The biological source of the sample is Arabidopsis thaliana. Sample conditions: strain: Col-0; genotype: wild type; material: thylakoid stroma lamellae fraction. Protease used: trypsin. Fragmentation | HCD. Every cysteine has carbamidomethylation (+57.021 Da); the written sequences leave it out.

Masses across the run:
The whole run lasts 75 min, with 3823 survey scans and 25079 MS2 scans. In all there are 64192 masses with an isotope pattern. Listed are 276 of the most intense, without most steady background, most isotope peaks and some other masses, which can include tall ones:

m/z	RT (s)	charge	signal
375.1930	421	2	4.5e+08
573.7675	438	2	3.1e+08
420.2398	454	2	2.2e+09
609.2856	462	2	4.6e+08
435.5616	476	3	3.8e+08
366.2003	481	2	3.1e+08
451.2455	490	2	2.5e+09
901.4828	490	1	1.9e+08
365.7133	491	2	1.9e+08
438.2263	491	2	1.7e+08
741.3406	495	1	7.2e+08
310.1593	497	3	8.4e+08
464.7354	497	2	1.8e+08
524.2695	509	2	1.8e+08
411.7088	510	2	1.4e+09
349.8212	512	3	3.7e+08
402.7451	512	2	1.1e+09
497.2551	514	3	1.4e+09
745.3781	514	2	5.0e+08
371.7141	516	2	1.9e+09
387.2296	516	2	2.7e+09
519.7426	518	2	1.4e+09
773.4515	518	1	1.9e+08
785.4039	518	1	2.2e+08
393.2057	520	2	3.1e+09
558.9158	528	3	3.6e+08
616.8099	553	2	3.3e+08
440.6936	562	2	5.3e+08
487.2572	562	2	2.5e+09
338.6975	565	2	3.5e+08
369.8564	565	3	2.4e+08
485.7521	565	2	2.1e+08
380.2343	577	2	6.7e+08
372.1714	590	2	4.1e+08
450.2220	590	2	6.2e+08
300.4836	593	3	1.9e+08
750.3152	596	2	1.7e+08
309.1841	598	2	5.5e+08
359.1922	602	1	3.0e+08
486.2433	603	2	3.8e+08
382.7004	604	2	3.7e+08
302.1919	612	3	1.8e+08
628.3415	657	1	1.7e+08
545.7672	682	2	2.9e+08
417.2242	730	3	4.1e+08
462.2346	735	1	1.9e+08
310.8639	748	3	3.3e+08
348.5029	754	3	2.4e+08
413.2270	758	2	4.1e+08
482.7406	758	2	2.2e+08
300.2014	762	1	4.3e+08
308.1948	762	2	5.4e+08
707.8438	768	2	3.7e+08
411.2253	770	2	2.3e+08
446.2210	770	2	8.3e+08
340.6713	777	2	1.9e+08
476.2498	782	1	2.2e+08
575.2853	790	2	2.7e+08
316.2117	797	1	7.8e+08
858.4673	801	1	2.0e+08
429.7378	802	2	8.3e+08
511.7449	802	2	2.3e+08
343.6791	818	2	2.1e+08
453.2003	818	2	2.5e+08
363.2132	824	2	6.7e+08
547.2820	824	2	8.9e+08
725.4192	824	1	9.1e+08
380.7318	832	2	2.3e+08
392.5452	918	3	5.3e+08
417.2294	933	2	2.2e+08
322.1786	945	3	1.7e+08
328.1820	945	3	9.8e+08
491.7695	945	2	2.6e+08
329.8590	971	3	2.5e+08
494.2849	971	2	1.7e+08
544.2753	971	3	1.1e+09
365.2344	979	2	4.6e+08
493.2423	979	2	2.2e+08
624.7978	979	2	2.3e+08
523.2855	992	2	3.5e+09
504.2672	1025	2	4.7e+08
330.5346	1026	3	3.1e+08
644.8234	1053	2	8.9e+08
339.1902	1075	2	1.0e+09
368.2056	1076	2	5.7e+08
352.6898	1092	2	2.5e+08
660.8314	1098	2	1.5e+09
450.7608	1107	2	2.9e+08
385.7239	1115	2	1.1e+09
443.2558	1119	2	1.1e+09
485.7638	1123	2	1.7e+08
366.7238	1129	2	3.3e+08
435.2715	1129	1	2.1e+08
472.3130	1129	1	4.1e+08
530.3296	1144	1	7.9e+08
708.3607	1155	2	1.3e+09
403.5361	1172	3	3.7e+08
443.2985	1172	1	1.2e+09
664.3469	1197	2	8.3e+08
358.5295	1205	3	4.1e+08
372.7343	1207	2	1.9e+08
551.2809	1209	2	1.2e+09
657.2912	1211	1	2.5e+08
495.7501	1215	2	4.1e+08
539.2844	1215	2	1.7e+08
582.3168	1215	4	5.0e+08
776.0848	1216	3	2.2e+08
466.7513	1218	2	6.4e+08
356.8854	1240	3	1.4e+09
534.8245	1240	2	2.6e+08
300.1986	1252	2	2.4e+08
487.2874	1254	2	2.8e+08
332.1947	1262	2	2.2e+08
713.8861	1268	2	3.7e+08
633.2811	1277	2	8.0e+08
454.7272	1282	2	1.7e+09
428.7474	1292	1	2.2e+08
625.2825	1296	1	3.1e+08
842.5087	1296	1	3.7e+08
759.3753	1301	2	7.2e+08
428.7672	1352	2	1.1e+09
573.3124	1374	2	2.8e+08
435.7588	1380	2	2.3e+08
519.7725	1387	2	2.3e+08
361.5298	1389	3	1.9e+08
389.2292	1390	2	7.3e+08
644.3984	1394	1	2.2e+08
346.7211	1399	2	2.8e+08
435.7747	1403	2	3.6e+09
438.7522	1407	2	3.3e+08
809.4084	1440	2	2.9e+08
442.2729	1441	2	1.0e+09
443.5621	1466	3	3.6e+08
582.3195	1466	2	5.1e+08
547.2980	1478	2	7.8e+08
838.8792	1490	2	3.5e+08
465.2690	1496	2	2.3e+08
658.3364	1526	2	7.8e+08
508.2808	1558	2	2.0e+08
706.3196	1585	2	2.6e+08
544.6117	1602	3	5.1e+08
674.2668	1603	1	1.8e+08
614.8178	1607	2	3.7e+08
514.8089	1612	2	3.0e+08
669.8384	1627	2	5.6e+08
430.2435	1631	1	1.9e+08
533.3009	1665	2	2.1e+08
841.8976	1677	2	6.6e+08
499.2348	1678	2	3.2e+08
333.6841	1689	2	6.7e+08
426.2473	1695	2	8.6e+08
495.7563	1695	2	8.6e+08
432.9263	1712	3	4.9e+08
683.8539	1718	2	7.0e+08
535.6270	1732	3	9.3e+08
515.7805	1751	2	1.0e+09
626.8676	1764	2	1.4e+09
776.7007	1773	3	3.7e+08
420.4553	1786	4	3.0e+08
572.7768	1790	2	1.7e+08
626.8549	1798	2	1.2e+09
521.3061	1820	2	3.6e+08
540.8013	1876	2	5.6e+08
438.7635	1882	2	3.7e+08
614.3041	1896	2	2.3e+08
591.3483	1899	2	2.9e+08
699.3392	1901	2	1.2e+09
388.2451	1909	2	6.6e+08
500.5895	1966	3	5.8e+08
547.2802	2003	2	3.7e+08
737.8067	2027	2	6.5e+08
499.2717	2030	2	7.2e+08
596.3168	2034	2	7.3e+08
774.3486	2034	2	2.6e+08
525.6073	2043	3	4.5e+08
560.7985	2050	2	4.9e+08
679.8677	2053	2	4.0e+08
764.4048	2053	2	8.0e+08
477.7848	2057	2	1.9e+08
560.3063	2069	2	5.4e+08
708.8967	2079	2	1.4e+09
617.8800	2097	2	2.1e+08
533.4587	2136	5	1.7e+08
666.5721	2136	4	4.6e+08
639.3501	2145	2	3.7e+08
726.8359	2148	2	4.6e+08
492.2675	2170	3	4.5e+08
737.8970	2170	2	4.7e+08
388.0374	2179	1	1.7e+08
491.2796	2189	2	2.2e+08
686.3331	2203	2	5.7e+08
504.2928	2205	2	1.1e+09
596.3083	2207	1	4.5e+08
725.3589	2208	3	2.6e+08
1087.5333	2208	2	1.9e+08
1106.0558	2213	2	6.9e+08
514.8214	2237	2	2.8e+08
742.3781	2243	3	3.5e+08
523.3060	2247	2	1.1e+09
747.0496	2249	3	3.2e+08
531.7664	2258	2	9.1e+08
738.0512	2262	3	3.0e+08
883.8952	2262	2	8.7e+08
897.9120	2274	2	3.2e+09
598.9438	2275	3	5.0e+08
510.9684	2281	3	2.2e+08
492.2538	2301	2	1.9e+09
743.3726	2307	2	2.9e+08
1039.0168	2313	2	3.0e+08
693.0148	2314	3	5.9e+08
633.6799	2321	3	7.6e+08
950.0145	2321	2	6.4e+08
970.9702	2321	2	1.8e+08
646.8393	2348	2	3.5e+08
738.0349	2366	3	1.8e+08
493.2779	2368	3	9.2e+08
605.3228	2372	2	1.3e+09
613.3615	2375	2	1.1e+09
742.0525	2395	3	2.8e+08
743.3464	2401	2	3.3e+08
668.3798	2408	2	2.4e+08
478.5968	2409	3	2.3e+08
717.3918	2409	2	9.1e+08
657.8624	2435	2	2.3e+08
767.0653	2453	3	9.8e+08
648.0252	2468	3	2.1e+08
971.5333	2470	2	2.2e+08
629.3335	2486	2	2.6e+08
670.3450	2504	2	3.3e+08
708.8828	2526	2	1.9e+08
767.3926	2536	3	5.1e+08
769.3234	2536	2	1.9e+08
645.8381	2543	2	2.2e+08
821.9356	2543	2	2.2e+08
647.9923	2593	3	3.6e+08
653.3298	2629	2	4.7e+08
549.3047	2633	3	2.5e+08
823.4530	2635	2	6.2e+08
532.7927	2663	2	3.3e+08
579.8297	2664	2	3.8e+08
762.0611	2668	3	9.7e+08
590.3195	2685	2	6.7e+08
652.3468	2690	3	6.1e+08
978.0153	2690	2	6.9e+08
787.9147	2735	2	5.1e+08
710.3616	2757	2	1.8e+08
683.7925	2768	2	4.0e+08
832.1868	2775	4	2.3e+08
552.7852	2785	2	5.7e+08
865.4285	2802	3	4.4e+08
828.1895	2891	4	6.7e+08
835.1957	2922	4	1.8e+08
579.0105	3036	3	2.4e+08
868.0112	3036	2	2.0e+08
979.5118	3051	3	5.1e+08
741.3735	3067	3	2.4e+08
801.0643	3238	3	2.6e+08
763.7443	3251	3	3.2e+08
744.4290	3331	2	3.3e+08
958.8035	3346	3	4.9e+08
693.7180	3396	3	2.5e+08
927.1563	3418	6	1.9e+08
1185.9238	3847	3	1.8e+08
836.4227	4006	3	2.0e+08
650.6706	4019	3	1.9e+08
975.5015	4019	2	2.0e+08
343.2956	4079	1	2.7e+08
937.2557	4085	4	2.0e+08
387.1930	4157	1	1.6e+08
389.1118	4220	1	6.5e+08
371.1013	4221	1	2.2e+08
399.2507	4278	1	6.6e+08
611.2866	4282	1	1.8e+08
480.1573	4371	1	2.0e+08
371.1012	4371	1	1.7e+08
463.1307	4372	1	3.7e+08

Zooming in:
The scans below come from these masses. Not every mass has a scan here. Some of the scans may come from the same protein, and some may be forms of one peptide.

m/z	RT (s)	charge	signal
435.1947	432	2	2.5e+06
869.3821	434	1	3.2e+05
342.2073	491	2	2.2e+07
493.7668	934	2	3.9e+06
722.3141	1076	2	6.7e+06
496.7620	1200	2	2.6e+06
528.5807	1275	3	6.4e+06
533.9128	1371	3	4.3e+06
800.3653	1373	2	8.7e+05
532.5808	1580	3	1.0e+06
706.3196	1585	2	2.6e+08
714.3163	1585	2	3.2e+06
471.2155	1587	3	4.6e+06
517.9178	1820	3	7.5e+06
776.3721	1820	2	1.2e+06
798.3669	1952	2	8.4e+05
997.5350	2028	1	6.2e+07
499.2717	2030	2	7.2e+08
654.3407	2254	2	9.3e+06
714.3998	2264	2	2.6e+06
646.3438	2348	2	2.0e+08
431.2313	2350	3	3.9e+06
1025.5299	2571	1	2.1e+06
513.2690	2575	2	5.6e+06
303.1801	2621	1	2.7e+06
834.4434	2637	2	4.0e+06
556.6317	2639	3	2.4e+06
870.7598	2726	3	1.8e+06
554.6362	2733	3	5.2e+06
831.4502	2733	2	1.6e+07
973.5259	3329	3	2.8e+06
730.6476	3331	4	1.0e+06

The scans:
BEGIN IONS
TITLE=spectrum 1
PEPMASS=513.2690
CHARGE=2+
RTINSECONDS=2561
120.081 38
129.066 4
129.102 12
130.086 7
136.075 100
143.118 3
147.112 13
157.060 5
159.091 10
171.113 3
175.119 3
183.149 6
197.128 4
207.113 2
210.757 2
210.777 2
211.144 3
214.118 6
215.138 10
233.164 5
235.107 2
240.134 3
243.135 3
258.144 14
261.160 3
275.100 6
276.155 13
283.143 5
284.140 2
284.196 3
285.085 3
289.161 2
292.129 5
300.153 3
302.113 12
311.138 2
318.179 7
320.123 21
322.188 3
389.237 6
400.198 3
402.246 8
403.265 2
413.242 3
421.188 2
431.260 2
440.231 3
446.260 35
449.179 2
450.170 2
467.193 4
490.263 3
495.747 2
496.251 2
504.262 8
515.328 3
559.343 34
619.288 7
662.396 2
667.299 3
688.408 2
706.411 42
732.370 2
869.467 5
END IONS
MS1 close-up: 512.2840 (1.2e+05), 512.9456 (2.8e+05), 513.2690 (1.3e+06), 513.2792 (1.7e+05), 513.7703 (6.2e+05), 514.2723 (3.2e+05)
What it could be:
* (+27.99)-QYFLGLEK, 0.85
Interpreted peaks:
147.112	y1
276.155	y2
389.237	y3
446.260	y4
559.343	y5
706.411	y6
869.467	y7
157.060	b1
320.123	b2
467.193	b3
129.102	y1-H2O
130.086	y1-NH3
258.144	y2-H2O
302.113	b2-H2O
449.179	b3-H2O
619.288	b5-H2O
732.370	b6-H2O
129.066	a1
292.129	a2
504.262	precursor-H2O^2+
143.118	int(LG-CO)
171.113	int(LG)
215.138	int(LE-CO)
233.164	int(FL-CO)
243.135	int(LE)
261.160	int(FL)
283.143	int(YF-CO)
284.196	int(LGL)
300.153	int(GLE)
311.138	int(YF)
318.179	int(FLG)
431.260	int(FLGL)
120.081	imm. F
136.075	imm. Y

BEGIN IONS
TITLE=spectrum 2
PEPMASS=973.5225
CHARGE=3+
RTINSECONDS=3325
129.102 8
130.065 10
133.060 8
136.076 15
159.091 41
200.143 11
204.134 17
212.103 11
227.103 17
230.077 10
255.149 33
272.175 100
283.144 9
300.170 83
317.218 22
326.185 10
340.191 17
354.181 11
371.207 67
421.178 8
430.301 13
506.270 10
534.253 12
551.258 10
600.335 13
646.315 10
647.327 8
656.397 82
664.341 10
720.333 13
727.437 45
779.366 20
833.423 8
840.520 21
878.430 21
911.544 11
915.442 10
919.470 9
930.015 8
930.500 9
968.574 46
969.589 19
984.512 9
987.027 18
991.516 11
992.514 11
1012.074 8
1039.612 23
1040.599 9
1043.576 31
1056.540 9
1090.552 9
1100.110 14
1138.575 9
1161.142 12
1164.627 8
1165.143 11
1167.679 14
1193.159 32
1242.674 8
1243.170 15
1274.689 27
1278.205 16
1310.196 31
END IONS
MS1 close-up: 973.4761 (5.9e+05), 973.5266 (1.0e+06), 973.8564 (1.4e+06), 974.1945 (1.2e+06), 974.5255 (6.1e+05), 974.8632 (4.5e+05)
What it could be:
* WLAYGEIINGRFAM(+15.99)LGAAGAIAPEILGK, 0.99
Interpreted peaks:
204.134	y2
317.218	y3
430.301	y4
656.397	y6
727.437	y7
840.520	y8
911.544	y9
968.574	y10
1039.612	y11
1167.679	y13
930.015	y19^2+
987.027	y20^2+
1043.576	y21^2+
1100.110	y22^2+
1164.627	y23^2+
1193.159	y24^2+
1274.689	y25^2+
1310.196	y26^2+
300.170	b2
371.207	b3
720.333	b6
833.423	b7
129.102	y1-H2O
1242.674	y25-CH4SO^2+
1278.205	y26-CH4SO^2+
272.175	a2
227.103	int(PE)
136.076	imm. Y
159.091	imm. W
1243.170	y25-CH4SO^2+ 13C

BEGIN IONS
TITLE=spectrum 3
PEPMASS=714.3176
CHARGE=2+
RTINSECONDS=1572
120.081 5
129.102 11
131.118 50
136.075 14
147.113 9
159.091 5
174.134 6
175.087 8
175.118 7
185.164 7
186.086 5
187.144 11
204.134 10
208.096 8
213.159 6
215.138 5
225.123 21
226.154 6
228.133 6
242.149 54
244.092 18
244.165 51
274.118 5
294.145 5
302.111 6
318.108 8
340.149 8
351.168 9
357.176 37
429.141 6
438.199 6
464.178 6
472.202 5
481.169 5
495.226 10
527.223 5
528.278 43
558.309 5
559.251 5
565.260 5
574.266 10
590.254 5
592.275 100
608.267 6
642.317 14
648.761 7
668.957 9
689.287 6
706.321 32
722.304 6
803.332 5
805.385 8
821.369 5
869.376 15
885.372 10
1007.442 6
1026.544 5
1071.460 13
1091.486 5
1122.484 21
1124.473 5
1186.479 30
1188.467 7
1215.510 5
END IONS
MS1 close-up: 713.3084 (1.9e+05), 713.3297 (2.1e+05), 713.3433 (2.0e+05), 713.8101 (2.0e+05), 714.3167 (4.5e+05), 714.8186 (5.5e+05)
What it could be:
* LQDW(+15.99)YNPGSM(+15.99)GK, 0.75
Interpreted peaks:
147.113	y1
204.134	y2
351.168	y3
438.199	y4
495.226	y5
592.275	y6
706.321	y7
869.376	y8
1071.460	y9
1186.479	y10
242.149	b2
357.176	b3
559.251	b4
722.304	b5
129.102	y1-H2O
528.278	y6-CH4SO
574.266	y6-H2O
642.317	y7-CH4SO
689.287	y7-NH3
805.385	y8-CH4SO
527.223	y9-H2O^2+
1122.484	y10-CH4SO
648.761	y11-H2O^2+
225.123	b2-NH3
340.149	b3-NH3
244.092	int(QD)
318.108	int(DW(+15.99))
481.169	int(DW(+15.99)Y)
136.075	imm. Y
159.091	imm. W

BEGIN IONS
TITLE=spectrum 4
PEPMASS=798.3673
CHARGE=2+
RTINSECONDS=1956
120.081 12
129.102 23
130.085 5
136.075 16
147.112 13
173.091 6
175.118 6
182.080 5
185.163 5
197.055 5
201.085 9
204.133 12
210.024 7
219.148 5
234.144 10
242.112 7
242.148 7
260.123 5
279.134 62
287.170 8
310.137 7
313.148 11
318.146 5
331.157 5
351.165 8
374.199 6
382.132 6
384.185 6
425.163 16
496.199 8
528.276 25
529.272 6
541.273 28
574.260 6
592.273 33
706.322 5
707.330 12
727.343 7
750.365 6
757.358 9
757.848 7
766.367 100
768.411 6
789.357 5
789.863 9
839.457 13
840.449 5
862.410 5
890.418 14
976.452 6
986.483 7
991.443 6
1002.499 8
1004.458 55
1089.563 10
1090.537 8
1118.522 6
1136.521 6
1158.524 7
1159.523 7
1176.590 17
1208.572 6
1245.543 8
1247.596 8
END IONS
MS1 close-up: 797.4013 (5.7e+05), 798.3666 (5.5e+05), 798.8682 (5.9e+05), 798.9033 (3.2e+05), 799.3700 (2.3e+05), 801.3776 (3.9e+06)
What it could be:
* (+27.99)-RLQDWYNPGSM(+15.99)GK, 0.65
Interpreted peaks:
147.112	y1
204.133	y2
351.165	y3
592.273	y6
706.322	y7
541.273	b4
727.343	b5
890.418	b6
1004.458	b7
1158.524	b9
1245.543	b10
129.102	y1-H2O
130.085	y1-NH3
287.170	y3-CH4SO
374.199	y4-CH4SO
528.276	y6-CH4SO
574.260	y6-H2O
766.367	precursor-CH4SO^2+
789.357	precursor-H2O^2+
789.863	precursor-NH3^2+
242.112	int(PGS)
136.075	imm. Y
1159.523	b9 13C

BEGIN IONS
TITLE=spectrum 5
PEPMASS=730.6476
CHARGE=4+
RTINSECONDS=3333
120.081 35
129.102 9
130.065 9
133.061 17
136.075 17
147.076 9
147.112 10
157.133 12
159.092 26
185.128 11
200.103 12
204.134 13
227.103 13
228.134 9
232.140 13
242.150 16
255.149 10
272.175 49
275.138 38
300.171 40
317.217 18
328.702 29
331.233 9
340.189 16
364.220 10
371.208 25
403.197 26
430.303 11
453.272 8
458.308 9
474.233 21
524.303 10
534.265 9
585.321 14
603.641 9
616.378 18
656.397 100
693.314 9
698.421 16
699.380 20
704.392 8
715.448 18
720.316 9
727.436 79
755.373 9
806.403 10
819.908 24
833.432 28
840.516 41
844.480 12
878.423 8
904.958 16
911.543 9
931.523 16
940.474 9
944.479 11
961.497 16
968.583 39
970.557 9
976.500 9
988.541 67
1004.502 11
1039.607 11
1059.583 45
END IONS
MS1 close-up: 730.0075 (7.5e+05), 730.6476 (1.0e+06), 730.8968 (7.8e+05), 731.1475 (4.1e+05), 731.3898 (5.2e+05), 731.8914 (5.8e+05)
What it could be:
* WLAYGEIINGRFAM(+15.99)LGAAGAIAPEILGK with an M+1 precursor, 0.99
Interpreted peaks:
147.112	y1
204.134	y2
317.217	y3
430.303	y4
656.397	y6
328.702	y6^2+
727.436	y7
364.220	y7^2+
840.516	y8
911.543	y9
968.583	y10
1039.607	y11
300.171	b2
371.208	b3
534.265	b4
833.432	b7
819.908	b14^2+
904.958	b16^2+
940.474	b17^2+
1004.502	b19^2+
129.102	y1-H2O
272.175	a2
157.133	int(LA-CO)
185.128	int(LA)
200.103	int(GAA)
227.103	int(PE)
228.134	int(IN)
242.150	int(LGA)
453.272	int(PEIL)
120.081	imm. F
136.075	imm. Y
159.092	imm. W

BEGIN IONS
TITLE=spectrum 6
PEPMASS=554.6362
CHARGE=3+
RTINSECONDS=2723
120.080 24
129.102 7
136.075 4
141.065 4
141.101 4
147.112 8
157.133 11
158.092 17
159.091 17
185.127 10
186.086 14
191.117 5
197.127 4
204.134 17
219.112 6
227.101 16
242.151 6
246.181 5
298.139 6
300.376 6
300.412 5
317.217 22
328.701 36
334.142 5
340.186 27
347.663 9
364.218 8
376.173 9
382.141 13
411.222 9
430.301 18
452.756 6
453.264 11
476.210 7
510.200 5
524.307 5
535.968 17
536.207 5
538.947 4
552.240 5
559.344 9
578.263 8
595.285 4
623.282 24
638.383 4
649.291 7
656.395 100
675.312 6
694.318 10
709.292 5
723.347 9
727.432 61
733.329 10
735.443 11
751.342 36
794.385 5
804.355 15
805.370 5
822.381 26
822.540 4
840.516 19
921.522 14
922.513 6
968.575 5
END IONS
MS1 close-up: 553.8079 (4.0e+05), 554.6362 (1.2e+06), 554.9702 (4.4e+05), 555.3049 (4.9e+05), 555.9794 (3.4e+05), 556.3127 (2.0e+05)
Relative to scan 2, this peptide measures about 1256.66 Da lighter. Recurring here: scan 2's y2, y3, y4, y6, y7, y8 and y10.
What it could be:
* FAM(+31.99)LGAAGAIAPEILGK, 0.90
Interpreted peaks:
147.112	y1
204.134	y2
317.217	y3
430.301	y4
559.344	y5
656.395	y6
328.701	y6^2+
727.432	y7
364.218	y7^2+
840.516	y8
968.575	y10
219.112	b2
382.141	b3
623.282	b6
694.318	b7
751.342	b8
822.381	b9
129.102	y1-H2O
638.383	y6-H2O
733.329	b8-H2O
191.117	a2
595.285	a6
723.347	a8
794.385	a9
157.133	int(AI-CO)
185.127	int(AI)
227.101	int(PE)
242.151	int(LGA)
298.139	int(APE)
334.142	int(M(+31.99)LG)
340.186	int(PEI)
411.222	int(IAPE)
120.080	imm. F

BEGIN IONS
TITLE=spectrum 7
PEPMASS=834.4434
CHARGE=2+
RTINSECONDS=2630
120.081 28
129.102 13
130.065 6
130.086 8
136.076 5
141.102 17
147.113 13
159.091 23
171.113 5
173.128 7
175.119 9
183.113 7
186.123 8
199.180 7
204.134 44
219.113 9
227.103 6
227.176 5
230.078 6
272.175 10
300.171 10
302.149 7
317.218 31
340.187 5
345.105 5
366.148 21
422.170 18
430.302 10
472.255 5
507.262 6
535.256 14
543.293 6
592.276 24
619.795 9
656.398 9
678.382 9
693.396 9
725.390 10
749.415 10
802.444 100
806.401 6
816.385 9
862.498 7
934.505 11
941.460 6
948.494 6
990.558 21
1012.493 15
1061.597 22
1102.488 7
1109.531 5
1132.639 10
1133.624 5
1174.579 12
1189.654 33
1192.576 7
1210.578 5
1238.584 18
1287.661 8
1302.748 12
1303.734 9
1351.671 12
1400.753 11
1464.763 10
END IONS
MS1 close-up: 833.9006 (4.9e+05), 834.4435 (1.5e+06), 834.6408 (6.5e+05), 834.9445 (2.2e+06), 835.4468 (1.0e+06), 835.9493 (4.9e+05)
What it could be: no confident match

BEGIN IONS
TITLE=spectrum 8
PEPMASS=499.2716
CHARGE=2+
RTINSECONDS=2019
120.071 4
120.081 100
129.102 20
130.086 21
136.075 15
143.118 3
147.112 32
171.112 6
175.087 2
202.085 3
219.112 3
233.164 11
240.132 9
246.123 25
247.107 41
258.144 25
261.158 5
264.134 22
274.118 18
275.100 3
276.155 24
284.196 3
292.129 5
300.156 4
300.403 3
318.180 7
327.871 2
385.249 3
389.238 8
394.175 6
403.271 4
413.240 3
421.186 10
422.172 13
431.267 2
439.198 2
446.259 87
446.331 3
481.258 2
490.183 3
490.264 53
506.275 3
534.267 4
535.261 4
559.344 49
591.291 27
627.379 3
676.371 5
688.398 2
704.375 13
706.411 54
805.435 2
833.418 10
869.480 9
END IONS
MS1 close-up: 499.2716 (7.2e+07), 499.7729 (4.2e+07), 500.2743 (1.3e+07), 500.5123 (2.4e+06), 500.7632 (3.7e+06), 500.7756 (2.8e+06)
Against scan 1, the neutral mass is about 27.99 Da lighter. Shared peaks include scan 1's y1, y2, y3, y4, y5, y6 and y7. Moved by the same mass: scan 1's b2 to 292.129, b3 to 439.198.
What it could be:
* QYFLGLEK, 0.99
Interpreted peaks:
147.112	y1
276.155	y2
389.238	y3
446.259	y4
559.344	y5
706.411	y6
869.480	y7
292.129	b2
439.198	b3
129.102	y1-H2O
130.086	y1-NH3
258.144	y2-H2O
688.398	y6-H2O
274.118	b2-H2O
275.100	b2-NH3
421.186	b3-H2O
422.172	b3-NH3
534.267	b4-H2O
591.291	b5-H2O
704.375	b6-H2O
833.418	b7-H2O
264.134	a2
490.264	precursor-H2O^2+
143.118	int(LG-CO)
171.112	int(LG)
233.164	int(FL-CO)
261.158	int(FL)
284.196	int(LGL)
300.156	int(GLE)
318.180	int(FLG)
413.240	int(LGLE)
431.267	int(FLGL)
120.081	imm. F
136.075	imm. Y

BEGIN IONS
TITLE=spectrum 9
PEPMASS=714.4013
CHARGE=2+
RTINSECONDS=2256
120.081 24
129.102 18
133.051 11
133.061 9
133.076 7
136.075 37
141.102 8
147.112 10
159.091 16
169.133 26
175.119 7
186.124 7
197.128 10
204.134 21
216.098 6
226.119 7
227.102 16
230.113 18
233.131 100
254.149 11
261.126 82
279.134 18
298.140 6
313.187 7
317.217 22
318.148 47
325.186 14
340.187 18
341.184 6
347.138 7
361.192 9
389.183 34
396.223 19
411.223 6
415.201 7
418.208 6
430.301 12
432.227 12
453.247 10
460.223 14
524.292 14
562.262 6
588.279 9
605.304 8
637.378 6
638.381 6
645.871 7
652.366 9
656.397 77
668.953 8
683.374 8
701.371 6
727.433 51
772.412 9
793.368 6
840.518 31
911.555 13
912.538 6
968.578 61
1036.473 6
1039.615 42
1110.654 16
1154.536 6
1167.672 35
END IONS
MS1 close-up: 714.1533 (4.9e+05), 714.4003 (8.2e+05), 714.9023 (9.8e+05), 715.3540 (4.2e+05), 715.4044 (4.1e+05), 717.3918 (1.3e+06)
Compared with scan 2, the neutral mass is about 1490.76 Da lighter. The peaks in common include scan 2's y4, y6, y7, y8, y9, y10, y11 and y13.
What it could be:
* M(+15.99)LGAAGAIAPEILGK, 0.99
Interpreted peaks:
147.112	y1
204.134	y2
317.217	y3
430.301	y4
656.397	y6
727.433	y7
840.518	y8
911.555	y9
968.578	y10
1039.615	y11
1110.654	y12
1167.672	y13
261.126	b2
318.148	b3
389.183	b4
460.223	b5
588.279	b7
701.371	b8
129.102	y1-H2O
186.124	y2-H2O
638.381	y6-H2O
197.128	b2-CH4SO
254.149	b3-CH4SO
325.186	b4-CH4SO
396.223	b5-CH4SO
453.247	b6-CH4SO
233.131	a2
361.192	a4
432.227	a5
227.102	int(PE)
298.140	int(APE)
313.187	int(LGAA)
340.187	int(PEI)
411.223	int(IAPE)

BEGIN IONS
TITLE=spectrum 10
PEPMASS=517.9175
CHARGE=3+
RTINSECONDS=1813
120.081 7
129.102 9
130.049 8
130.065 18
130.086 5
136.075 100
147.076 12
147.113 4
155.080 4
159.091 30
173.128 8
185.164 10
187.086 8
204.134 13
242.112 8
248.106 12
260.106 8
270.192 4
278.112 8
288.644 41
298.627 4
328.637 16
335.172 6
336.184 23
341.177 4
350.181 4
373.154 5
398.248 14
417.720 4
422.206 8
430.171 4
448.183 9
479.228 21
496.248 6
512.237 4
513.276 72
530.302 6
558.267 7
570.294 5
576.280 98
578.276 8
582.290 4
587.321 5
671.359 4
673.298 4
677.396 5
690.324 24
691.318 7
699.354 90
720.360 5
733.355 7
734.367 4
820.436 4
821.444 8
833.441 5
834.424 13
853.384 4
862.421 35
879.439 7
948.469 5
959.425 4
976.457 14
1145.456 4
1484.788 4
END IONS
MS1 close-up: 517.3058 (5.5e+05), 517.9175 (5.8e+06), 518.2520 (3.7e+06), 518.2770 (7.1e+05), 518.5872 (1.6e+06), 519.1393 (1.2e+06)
What it could be:
* RLQDWYNPGSMGK, 0.99
Interpreted peaks:
147.113	y1
204.134	y2
335.172	y3
422.206	y4
479.228	y5
576.280	y6
288.644	y6^2+
690.324	y7
853.384	y8
270.192	b2
398.248	b3
513.276	b4
699.354	b5
350.181	b5^2+
862.421	b6
976.457	b7
129.102	y1-H2O
130.086	y1-NH3
558.267	y6-H2O
673.298	y7-NH3
496.248	b4-NH3
341.177	b5-H2O^2+
959.425	b7-NH3
671.359	a5
834.424	a6
948.469	a7
512.237	precursor-NH3^3+
155.080	int(PG)
242.112	int(PGS)
278.112	int(YN)
373.154	int(PGSM)
430.171	int(QDW)
136.075	imm. Y
159.091	imm. W

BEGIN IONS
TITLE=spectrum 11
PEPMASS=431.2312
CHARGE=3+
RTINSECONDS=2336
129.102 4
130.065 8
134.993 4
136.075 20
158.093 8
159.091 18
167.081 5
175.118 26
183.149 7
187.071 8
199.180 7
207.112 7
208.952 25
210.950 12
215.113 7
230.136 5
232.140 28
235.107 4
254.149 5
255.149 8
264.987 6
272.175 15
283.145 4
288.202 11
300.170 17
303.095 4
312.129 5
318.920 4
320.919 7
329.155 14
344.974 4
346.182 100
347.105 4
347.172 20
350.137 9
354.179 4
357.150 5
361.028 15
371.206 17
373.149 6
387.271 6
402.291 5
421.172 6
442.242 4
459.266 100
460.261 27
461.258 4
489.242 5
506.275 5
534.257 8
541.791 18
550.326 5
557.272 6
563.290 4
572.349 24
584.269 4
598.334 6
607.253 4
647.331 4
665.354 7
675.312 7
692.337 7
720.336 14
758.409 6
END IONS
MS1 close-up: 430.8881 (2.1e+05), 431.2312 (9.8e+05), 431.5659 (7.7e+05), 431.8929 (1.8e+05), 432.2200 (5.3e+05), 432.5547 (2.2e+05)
Compared with scan 2, this peptide measures about 1626.87 Da lighter. Recurring here: scan 2's b2, b3 and b6. Shifted by that mass, divided by the ion's charge: that scan's y21^2+ to 230.136 (y4^2+ here).
What it could be:
* WLAYGEIINGR, 0.99
Interpreted peaks:
175.118	y1
232.140	y2
346.182	y3
459.266	y4
230.136	y4^2+
572.349	y5
758.409	y7
300.170	b2
371.206	b3
720.336	b6
158.093	y1-NH3
215.113	y2-NH3
329.155	y3-NH3
442.242	y4-NH3
272.175	a2
692.337	a6
187.071	int(GE)
207.112	int(AY-CO)
235.107	int(AY)
421.172	int(AYGE)
136.075	imm. Y
159.091	imm. W

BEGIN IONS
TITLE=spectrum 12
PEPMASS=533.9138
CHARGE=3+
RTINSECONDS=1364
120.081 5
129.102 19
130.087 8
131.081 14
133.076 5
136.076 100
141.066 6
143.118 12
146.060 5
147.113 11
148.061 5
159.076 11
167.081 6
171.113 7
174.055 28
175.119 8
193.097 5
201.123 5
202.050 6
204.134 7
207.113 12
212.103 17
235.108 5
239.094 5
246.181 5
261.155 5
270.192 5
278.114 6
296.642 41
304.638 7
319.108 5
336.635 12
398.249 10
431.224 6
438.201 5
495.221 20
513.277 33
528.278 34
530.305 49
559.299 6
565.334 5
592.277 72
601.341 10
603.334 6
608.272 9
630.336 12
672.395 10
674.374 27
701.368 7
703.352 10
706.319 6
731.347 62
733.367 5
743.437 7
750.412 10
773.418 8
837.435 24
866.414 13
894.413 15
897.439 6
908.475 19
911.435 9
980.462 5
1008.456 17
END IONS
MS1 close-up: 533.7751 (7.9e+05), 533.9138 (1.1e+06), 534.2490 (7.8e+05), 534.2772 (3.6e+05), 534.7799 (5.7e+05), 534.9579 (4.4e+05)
Compared with scan 10, this peptide measures about 47.99 Da heavier. Shared peaks include that scan's b2, b3, b4, y1 and y2.
What it could be:
* RLQDW(+31.99)YNPGSM(+15.99)GK, 0.90
Interpreted peaks:
147.113	y1
204.134	y2
438.201	y4
495.221	y5
592.277	y6
296.642	y6^2+
706.319	y7
270.192	b2
398.249	b3
513.277	b4
731.347	b5
894.413	b6
1008.456	b7
129.102	y1-H2O
130.087	y1-NH3
431.224	y5-CH4SO
528.278	y6-CH4SO
703.352	a5
866.414	a6
980.462	a7
212.103	int(NP)
278.114	int(YN)
136.076	imm. Y

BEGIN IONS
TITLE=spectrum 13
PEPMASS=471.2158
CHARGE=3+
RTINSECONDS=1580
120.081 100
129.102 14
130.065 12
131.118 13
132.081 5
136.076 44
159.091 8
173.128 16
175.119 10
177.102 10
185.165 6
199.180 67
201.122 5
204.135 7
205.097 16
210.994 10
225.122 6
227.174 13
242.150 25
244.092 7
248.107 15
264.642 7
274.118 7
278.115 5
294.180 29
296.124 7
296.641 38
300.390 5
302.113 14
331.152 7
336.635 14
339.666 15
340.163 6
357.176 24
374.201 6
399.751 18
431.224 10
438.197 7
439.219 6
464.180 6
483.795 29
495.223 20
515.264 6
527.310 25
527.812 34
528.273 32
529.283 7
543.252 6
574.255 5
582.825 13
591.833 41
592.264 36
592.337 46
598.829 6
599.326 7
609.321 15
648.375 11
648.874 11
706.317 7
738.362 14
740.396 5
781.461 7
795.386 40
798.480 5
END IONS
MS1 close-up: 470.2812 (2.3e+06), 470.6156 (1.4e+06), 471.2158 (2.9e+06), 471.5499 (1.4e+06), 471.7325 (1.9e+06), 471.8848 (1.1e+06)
Compared with scan 12, the neutral mass is about 188.09 Da lighter. Recurring here: scan 12's y2, y4, y5 and y6^2+. Moved by the same mass: that scan's b5 to 543.252 (b4 here), b6 to 706.317 (b5 here).
What it could be:
* LQDWYNPGSM(+15.99)GK, 0.99
Interpreted peaks:
204.135	y2
438.197	y4
495.223	y5
296.641	y6^2+
242.150	b2
357.176	b3
543.252	b4
706.317	b5
129.102	y1-H2O
374.201	y4-CH4SO
431.224	y5-CH4SO
528.273	y6-CH4SO
574.255	y6-H2O
264.642	y6-CH4SO^2+
225.122	b2-NH3
136.076	imm. Y
159.091	imm. W

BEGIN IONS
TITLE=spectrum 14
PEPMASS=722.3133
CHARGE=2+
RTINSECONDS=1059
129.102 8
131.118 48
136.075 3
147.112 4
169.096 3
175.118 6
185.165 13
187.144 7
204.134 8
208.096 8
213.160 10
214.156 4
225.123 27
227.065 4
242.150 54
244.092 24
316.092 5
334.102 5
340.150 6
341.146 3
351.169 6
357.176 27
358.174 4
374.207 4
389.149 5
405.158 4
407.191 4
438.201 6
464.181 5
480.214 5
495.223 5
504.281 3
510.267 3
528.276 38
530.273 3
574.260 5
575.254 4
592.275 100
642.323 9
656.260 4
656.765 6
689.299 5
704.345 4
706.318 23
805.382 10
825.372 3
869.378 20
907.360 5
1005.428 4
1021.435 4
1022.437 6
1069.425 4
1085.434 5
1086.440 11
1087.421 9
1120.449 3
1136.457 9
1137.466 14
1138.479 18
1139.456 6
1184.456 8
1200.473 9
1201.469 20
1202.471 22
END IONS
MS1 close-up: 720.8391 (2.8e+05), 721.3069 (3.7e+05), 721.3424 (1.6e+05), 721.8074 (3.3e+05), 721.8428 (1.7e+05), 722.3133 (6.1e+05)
Compared with scan 13, this peptide measures about 31.99 Da heavier. The peaks in common include scan 13's b2, b3, y2, y4 and y5.
What it could be:
* LQDW(+31.99)YNPGSM(+15.99)GK, 0.90
Interpreted peaks:
147.112	y1
204.134	y2
351.169	y3
438.201	y4
495.223	y5
592.275	y6
706.318	y7
869.378	y8
1202.471	y10
242.150	b2
357.176	b3
129.102	y1-H2O
528.276	y6-CH4SO
574.260	y6-H2O
642.323	y7-CH4SO
805.382	y8-CH4SO
1138.479	y10-CH4SO
1184.456	y10-H2O
656.765	y11-H2O^2+
225.123	b2-NH3
340.150	b3-NH3
214.156	a2
244.092	int(QD)
334.102	int(DW(+31.99))
389.149	int(PGSM(+15.99))
136.075	imm. Y

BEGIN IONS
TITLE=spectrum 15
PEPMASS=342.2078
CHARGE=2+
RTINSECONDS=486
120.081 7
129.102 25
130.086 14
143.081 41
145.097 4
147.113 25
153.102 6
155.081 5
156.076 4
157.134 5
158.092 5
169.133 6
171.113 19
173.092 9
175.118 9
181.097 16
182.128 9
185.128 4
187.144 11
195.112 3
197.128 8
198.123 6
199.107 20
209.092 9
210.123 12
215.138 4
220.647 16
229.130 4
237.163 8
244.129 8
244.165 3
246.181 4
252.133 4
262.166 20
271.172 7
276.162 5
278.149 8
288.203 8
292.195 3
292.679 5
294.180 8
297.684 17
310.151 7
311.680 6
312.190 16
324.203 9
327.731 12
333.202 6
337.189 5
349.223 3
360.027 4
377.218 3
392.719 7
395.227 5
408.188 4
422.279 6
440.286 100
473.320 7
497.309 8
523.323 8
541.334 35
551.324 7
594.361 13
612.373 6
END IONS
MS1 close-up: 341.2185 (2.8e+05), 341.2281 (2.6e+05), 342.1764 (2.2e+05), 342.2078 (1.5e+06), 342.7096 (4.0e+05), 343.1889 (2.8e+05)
What it could be:
* AATPPVK, 0.95
Interpreted peaks:
147.113	y1
246.181	y2
440.286	y4
220.647	y4^2+
541.334	y5
271.172	y5^2+
612.373	y6
143.081	b2
244.129	b3
129.102	y1-H2O
130.086	y1-NH3
422.279	y4-H2O
523.323	y5-H2O
262.166	y5-H2O^2+
594.361	y6-H2O
297.684	y6-H2O^2+
333.202	precursor-H2O^2+
145.097	int(AT-CO)
155.081	int(AT-H2O)
169.133	int(PV-CO)
171.113	int(TP-CO)
173.092	int(AT)
181.097	int(TP-H2O)
195.112	int(PP)
197.128	int(PV)
199.107	int(TP)
294.180	int(PPV)
395.227	int(TPPV)

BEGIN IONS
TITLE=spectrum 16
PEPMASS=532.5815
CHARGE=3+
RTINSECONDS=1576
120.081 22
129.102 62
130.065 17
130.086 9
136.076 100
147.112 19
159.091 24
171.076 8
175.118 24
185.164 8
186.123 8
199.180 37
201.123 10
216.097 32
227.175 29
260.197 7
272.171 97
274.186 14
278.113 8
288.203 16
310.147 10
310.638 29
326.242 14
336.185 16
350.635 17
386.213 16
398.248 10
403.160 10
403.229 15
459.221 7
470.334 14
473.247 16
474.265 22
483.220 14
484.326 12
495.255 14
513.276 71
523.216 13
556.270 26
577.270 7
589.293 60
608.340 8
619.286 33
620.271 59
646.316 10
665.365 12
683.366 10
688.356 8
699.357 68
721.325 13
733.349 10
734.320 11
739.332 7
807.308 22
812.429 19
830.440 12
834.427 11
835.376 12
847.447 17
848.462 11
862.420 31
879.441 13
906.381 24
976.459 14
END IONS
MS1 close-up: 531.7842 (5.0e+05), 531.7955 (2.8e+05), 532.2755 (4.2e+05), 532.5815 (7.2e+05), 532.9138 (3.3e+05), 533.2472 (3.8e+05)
Compared with scan 12, this peptide measures about 4.00 Da lighter. Recurring here: that scan's b3, b4 and y1.
What it could be:
* RLQDWYNPGS(+27.99)M(+15.99)GK, 0.85
Interpreted peaks:
147.112	y1
523.216	y5
620.271	y6
310.638	y6^2+
734.320	y7
398.248	b3
513.276	b4
699.357	b5
862.420	b6
976.459	b7
129.102	y1-H2O
130.086	y1-NH3
186.123	y2-H2O
459.221	y5-CH4SO
556.270	y6-CH4SO
834.427	a6
136.076	imm. Y
159.091	imm. W

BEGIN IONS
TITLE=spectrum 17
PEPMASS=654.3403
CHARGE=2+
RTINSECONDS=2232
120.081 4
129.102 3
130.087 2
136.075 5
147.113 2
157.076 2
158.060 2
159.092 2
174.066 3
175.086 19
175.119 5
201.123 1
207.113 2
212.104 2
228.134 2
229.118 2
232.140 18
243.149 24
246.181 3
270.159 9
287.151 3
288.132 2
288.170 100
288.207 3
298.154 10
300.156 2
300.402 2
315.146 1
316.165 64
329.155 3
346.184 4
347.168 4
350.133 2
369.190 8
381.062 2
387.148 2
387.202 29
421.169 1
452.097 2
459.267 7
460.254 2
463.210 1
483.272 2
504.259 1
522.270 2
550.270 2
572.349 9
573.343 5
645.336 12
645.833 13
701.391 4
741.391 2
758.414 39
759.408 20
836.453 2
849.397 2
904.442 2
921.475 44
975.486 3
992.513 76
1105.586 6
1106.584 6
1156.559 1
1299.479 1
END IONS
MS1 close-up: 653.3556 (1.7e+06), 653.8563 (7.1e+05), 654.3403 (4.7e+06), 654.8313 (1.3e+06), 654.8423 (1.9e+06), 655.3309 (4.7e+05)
Compared with scan 11, the neutral mass is about 15.99 Da heavier. Recurring here: scan 11's y1, y2, y3, y4, y5 and y7. Shifted by that mass: that scan's b2 to 316.165, b3 to 387.202.
What it could be:
* W(+15.99)LAYGEIINGR, 0.75
Interpreted peaks:
175.119	y1
232.140	y2
346.184	y3
459.267	y4
572.349	y5
701.391	y6
758.414	y7
921.475	y8
992.513	y9
316.165	b2
387.202	b3
550.270	b4
329.155	y3-NH3
741.391	y7-NH3
904.442	y8-NH3
975.486	y9-NH3
298.154	b2-H2O
369.190	b3-H2O
175.086	a1
288.170	a2
522.270	a4
645.336	precursor-H2O^2+
228.134	int(IN)
300.156	int(GEI)
350.133	int(YGE)
421.169	int(AYGE)
136.075	imm. Y
159.092	imm. W
645.833	precursor-H2O^2+ 13C

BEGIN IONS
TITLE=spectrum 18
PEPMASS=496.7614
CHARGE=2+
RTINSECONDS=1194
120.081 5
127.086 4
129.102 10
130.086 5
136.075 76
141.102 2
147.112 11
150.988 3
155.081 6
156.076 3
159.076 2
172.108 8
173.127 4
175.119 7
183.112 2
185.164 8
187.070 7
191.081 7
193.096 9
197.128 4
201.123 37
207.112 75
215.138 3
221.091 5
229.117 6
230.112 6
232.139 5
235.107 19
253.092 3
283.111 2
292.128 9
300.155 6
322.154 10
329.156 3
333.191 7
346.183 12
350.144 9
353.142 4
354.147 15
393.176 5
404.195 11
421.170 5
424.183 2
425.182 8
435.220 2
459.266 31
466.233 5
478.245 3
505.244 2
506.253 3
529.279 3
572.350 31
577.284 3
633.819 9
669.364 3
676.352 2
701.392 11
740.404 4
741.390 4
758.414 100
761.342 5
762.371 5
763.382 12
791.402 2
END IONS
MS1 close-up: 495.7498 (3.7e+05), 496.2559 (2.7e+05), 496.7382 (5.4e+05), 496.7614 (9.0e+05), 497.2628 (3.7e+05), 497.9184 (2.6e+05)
Compared with scan 11, the neutral mass is about 299.16 Da lighter. Shared peaks include scan 11's y1, y2, y3, y4, y5 and y7. Moved by the same mass: that scan's b6 to 421.170 (b4 here).
What it could be:
* AYGEIINGR, 0.99
Interpreted peaks:
175.119	y1
232.139	y2
346.183	y3
459.266	y4
572.350	y5
701.392	y6
758.414	y7
235.107	b2
292.128	b3
421.170	b4
329.156	y3-NH3
740.404	y7-H2O
741.390	y7-NH3
207.112	a2
393.176	a4
159.076	int(GE-CO)
187.070	int(GE)
193.096	int(YG-CO)
221.091	int(YG)
300.155	int(GEI)
136.075	imm. Y

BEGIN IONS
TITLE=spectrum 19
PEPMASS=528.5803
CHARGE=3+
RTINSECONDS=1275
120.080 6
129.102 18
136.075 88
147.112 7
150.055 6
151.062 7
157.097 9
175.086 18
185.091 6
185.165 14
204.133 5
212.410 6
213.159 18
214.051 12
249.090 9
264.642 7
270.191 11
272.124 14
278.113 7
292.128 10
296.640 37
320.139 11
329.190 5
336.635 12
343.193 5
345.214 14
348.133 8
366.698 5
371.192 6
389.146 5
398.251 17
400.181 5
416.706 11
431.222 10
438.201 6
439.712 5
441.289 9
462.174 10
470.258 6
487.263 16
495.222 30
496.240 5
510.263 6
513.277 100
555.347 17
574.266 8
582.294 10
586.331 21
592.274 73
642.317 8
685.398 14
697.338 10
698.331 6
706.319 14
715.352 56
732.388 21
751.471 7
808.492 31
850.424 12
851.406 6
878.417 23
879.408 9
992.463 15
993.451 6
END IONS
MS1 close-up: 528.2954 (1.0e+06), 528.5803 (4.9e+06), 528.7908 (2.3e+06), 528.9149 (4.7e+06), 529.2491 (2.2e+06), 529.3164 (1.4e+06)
Against scan 16, this peptide measures about 12.00 Da lighter. Recurring here: scan 16's b3, b4 and y1.
What it could be:
* RLQDW(+15.99)YNPGSM(+15.99)GK, 0.90
Interpreted peaks:
147.112	y1
204.133	y2
438.201	y4
495.222	y5
592.274	y6
296.640	y6^2+
706.319	y7
270.191	b2
398.251	b3
513.277	b4
715.352	b5
878.417	b6
439.712	b6^2+
992.463	b7
129.102	y1-H2O
431.222	y5-CH4SO
574.266	y6-H2O
264.642	y6-CH4SO^2+
642.317	y7-CH4SO
697.338	b5-H2O
698.331	b5-NH3
850.424	a6
278.113	int(YN)
389.146	int(PGSM(+15.99))
136.075	imm. Y

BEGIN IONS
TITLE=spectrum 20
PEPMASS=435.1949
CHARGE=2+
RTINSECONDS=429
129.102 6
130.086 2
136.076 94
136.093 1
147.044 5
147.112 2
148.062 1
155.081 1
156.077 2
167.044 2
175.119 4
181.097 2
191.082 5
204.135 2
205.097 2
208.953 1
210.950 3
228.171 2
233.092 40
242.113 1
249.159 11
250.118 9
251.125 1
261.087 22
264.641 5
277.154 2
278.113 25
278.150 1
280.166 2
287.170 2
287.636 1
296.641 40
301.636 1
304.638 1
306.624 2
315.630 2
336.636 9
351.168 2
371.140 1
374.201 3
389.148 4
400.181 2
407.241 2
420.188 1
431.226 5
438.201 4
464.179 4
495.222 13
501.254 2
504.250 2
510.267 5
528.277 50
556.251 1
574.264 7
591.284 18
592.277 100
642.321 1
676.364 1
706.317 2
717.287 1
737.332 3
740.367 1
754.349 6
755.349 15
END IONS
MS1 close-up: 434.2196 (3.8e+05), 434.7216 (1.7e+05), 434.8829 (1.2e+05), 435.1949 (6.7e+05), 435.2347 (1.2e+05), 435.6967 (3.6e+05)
Compared with scan 13, the neutral mass is about 542.25 Da lighter. The peaks in common include that scan's y2, y4, y5 and y6^2+.
What it could be:
* YNPGSM(+15.99)GK, 0.99
Interpreted peaks:
147.112	y1
204.135	y2
351.168	y3
438.201	y4
495.222	y5
592.277	y6
296.641	y6^2+
706.317	y7
278.113	b2
129.102	y1-H2O
130.086	y1-NH3
287.170	y3-CH4SO
374.201	y4-CH4SO
420.188	y4-H2O
431.226	y5-CH4SO
528.277	y6-CH4SO
574.264	y6-H2O
264.641	y6-CH4SO^2+
287.636	y6-H2O^2+
642.321	y7-CH4SO
261.087	b2-NH3
250.118	a2
155.081	int(PG)
242.113	int(PGS)
389.148	int(PGSM(+15.99))
136.076	imm. Y

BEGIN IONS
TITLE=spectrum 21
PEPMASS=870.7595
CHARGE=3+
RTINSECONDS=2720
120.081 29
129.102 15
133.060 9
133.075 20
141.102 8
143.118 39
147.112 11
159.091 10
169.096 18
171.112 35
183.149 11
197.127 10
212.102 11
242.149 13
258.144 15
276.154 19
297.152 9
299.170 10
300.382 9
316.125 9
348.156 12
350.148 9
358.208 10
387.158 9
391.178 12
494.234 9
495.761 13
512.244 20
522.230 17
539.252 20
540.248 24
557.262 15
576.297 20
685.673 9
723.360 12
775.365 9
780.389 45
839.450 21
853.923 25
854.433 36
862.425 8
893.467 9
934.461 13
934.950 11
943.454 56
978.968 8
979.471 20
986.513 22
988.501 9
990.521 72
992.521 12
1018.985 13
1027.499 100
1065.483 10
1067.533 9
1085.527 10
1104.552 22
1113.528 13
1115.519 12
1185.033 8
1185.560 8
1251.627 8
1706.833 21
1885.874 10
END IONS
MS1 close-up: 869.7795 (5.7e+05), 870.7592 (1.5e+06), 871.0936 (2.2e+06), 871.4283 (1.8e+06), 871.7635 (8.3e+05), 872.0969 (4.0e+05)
What it could be: no reliable match

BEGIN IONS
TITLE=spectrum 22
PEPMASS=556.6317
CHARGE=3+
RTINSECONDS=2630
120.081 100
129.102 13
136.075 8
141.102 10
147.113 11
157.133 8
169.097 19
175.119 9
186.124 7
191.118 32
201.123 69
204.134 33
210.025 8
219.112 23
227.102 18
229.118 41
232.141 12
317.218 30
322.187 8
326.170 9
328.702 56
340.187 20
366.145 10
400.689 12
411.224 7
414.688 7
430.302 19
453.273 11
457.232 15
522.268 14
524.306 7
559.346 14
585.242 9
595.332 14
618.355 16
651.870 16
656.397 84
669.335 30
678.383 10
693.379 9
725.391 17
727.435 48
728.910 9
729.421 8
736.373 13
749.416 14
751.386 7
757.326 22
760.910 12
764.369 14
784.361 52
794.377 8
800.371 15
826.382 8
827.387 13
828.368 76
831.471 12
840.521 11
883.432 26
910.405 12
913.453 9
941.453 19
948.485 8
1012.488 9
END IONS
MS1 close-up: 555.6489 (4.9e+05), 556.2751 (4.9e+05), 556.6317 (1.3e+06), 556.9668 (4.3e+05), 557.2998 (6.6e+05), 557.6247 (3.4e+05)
What it could be: no confident match

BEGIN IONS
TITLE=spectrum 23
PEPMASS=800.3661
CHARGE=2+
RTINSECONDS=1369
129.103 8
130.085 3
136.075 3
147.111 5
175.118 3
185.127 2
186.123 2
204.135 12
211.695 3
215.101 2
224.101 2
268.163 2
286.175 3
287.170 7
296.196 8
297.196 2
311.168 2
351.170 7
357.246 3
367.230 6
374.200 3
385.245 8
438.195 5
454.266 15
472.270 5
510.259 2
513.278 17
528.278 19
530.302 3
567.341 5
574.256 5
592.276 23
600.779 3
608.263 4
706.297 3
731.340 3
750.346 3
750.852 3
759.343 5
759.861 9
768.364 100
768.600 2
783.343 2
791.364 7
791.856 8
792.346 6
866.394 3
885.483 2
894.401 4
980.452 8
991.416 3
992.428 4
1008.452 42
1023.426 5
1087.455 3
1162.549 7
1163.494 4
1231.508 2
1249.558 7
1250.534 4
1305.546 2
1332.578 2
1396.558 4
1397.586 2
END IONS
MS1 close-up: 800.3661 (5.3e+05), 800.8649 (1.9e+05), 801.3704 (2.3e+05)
Same neutral mass as scan 12, in a different charge state and at about the same time. The peaks in common include that scan's b4, b5, b6, b7, y1, y2, y4 and y6.
What it could be:
* RLQDW(+31.99)YNPGSM(+15.99)GK, 0.90
Interpreted peaks:
147.111	y1
204.135	y2
351.170	y3
438.195	y4
592.276	y6
1087.455	y9
513.278	b4
731.340	b5
894.401	b6
1008.452	b7
1162.549	b9
1249.558	b10
129.103	y1-H2O
130.085	y1-NH3
186.123	y2-H2O
287.170	y3-CH4SO
528.278	y6-CH4SO
574.256	y6-H2O
991.416	b7-NH3
980.452	a7
768.364	precursor-CH4SO^2+
791.364	precursor-H2O^2+
791.856	precursor-NH3^2+
136.075	imm. Y
992.428	b7-NH3 13C

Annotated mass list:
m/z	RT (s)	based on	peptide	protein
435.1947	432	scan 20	YNPGSM(+15.99)GK	LHCA3
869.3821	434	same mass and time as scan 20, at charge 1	YNPGSM(+15.99)GK	LHCA3
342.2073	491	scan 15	AATPPVK	LHCA3
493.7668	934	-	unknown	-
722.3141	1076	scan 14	LQDW(+31.99)YNPGSM(+15.99)GK	LHCA3
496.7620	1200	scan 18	AYGEIINGR	LHCA3
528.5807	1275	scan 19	RLQDW(+15.99)YNPGSM(+15.99)GK	LHCA3
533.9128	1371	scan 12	RLQDW(+31.99)YNPGSM(+15.99)GK	LHCA3
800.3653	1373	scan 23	RLQDW(+31.99)YNPGSM(+15.99)GK	LHCA3
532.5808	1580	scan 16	RLQDWYNPGS(+27.99)M(+15.99)GK	LHCA3
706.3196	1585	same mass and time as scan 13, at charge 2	LQDWYNPGSM(+15.99)GK	LHCA3
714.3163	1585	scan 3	LQDW(+15.99)YNPGSM(+15.99)GK (uncertain)	LHCA3, if the peptide is right
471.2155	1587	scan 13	LQDWYNPGSM(+15.99)GK	LHCA3
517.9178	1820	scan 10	RLQDWYNPGSMGK	LHCA3
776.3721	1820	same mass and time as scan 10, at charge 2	RLQDWYNPGSMGK	LHCA3
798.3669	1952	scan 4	(+27.99)-RLQDWYNPGSM(+15.99)GK (uncertain)	LHCA3, if the peptide is right
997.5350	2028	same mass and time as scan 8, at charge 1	QYFLGLEK	LHCA3
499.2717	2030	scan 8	QYFLGLEK	LHCA3
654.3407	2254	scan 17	W(+15.99)LAYGEIINGR (uncertain)	LHCA3, if the peptide is right
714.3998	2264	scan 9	M(+15.99)LGAAGAIAPEILGK	LHCA3
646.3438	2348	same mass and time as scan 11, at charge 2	WLAYGEIINGR	LHCA3
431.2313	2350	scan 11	WLAYGEIINGR	LHCA3
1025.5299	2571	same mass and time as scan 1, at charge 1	(+27.99)-QYFLGLEK	LHCA3
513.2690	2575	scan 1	(+27.99)-QYFLGLEK	LHCA3
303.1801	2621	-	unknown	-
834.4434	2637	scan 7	unknown	-
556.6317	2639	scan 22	unknown	-
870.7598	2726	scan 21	unknown	-
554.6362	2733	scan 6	FAM(+31.99)LGAAGAIAPEILGK	LHCA3
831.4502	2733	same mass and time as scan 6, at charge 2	FAM(+31.99)LGAAGAIAPEILGK	LHCA3
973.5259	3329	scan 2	WLAYGEIINGRFAM(+15.99)LGAAGAIAPEILGK	LHCA3
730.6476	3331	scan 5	WLAYGEIINGRFAM(+15.99)LGAAGAIAPEILGK with an M+1 precursor	LHCA3

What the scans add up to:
- Scans 1, 2, 5, 6, 8, 9, 10, 11, 12, 13, 14, 15, 16, 18, 19, 20 and 23: 10 peptides of Photosystem I chlorophyll a/b-binding protein 3-1, chloroplastic (LHCA3, Q9SY97). These scans cover residues 42-48, 95-122 and 170-190 of its 273 residues. Scans 3, 4 and 17 may belong here too.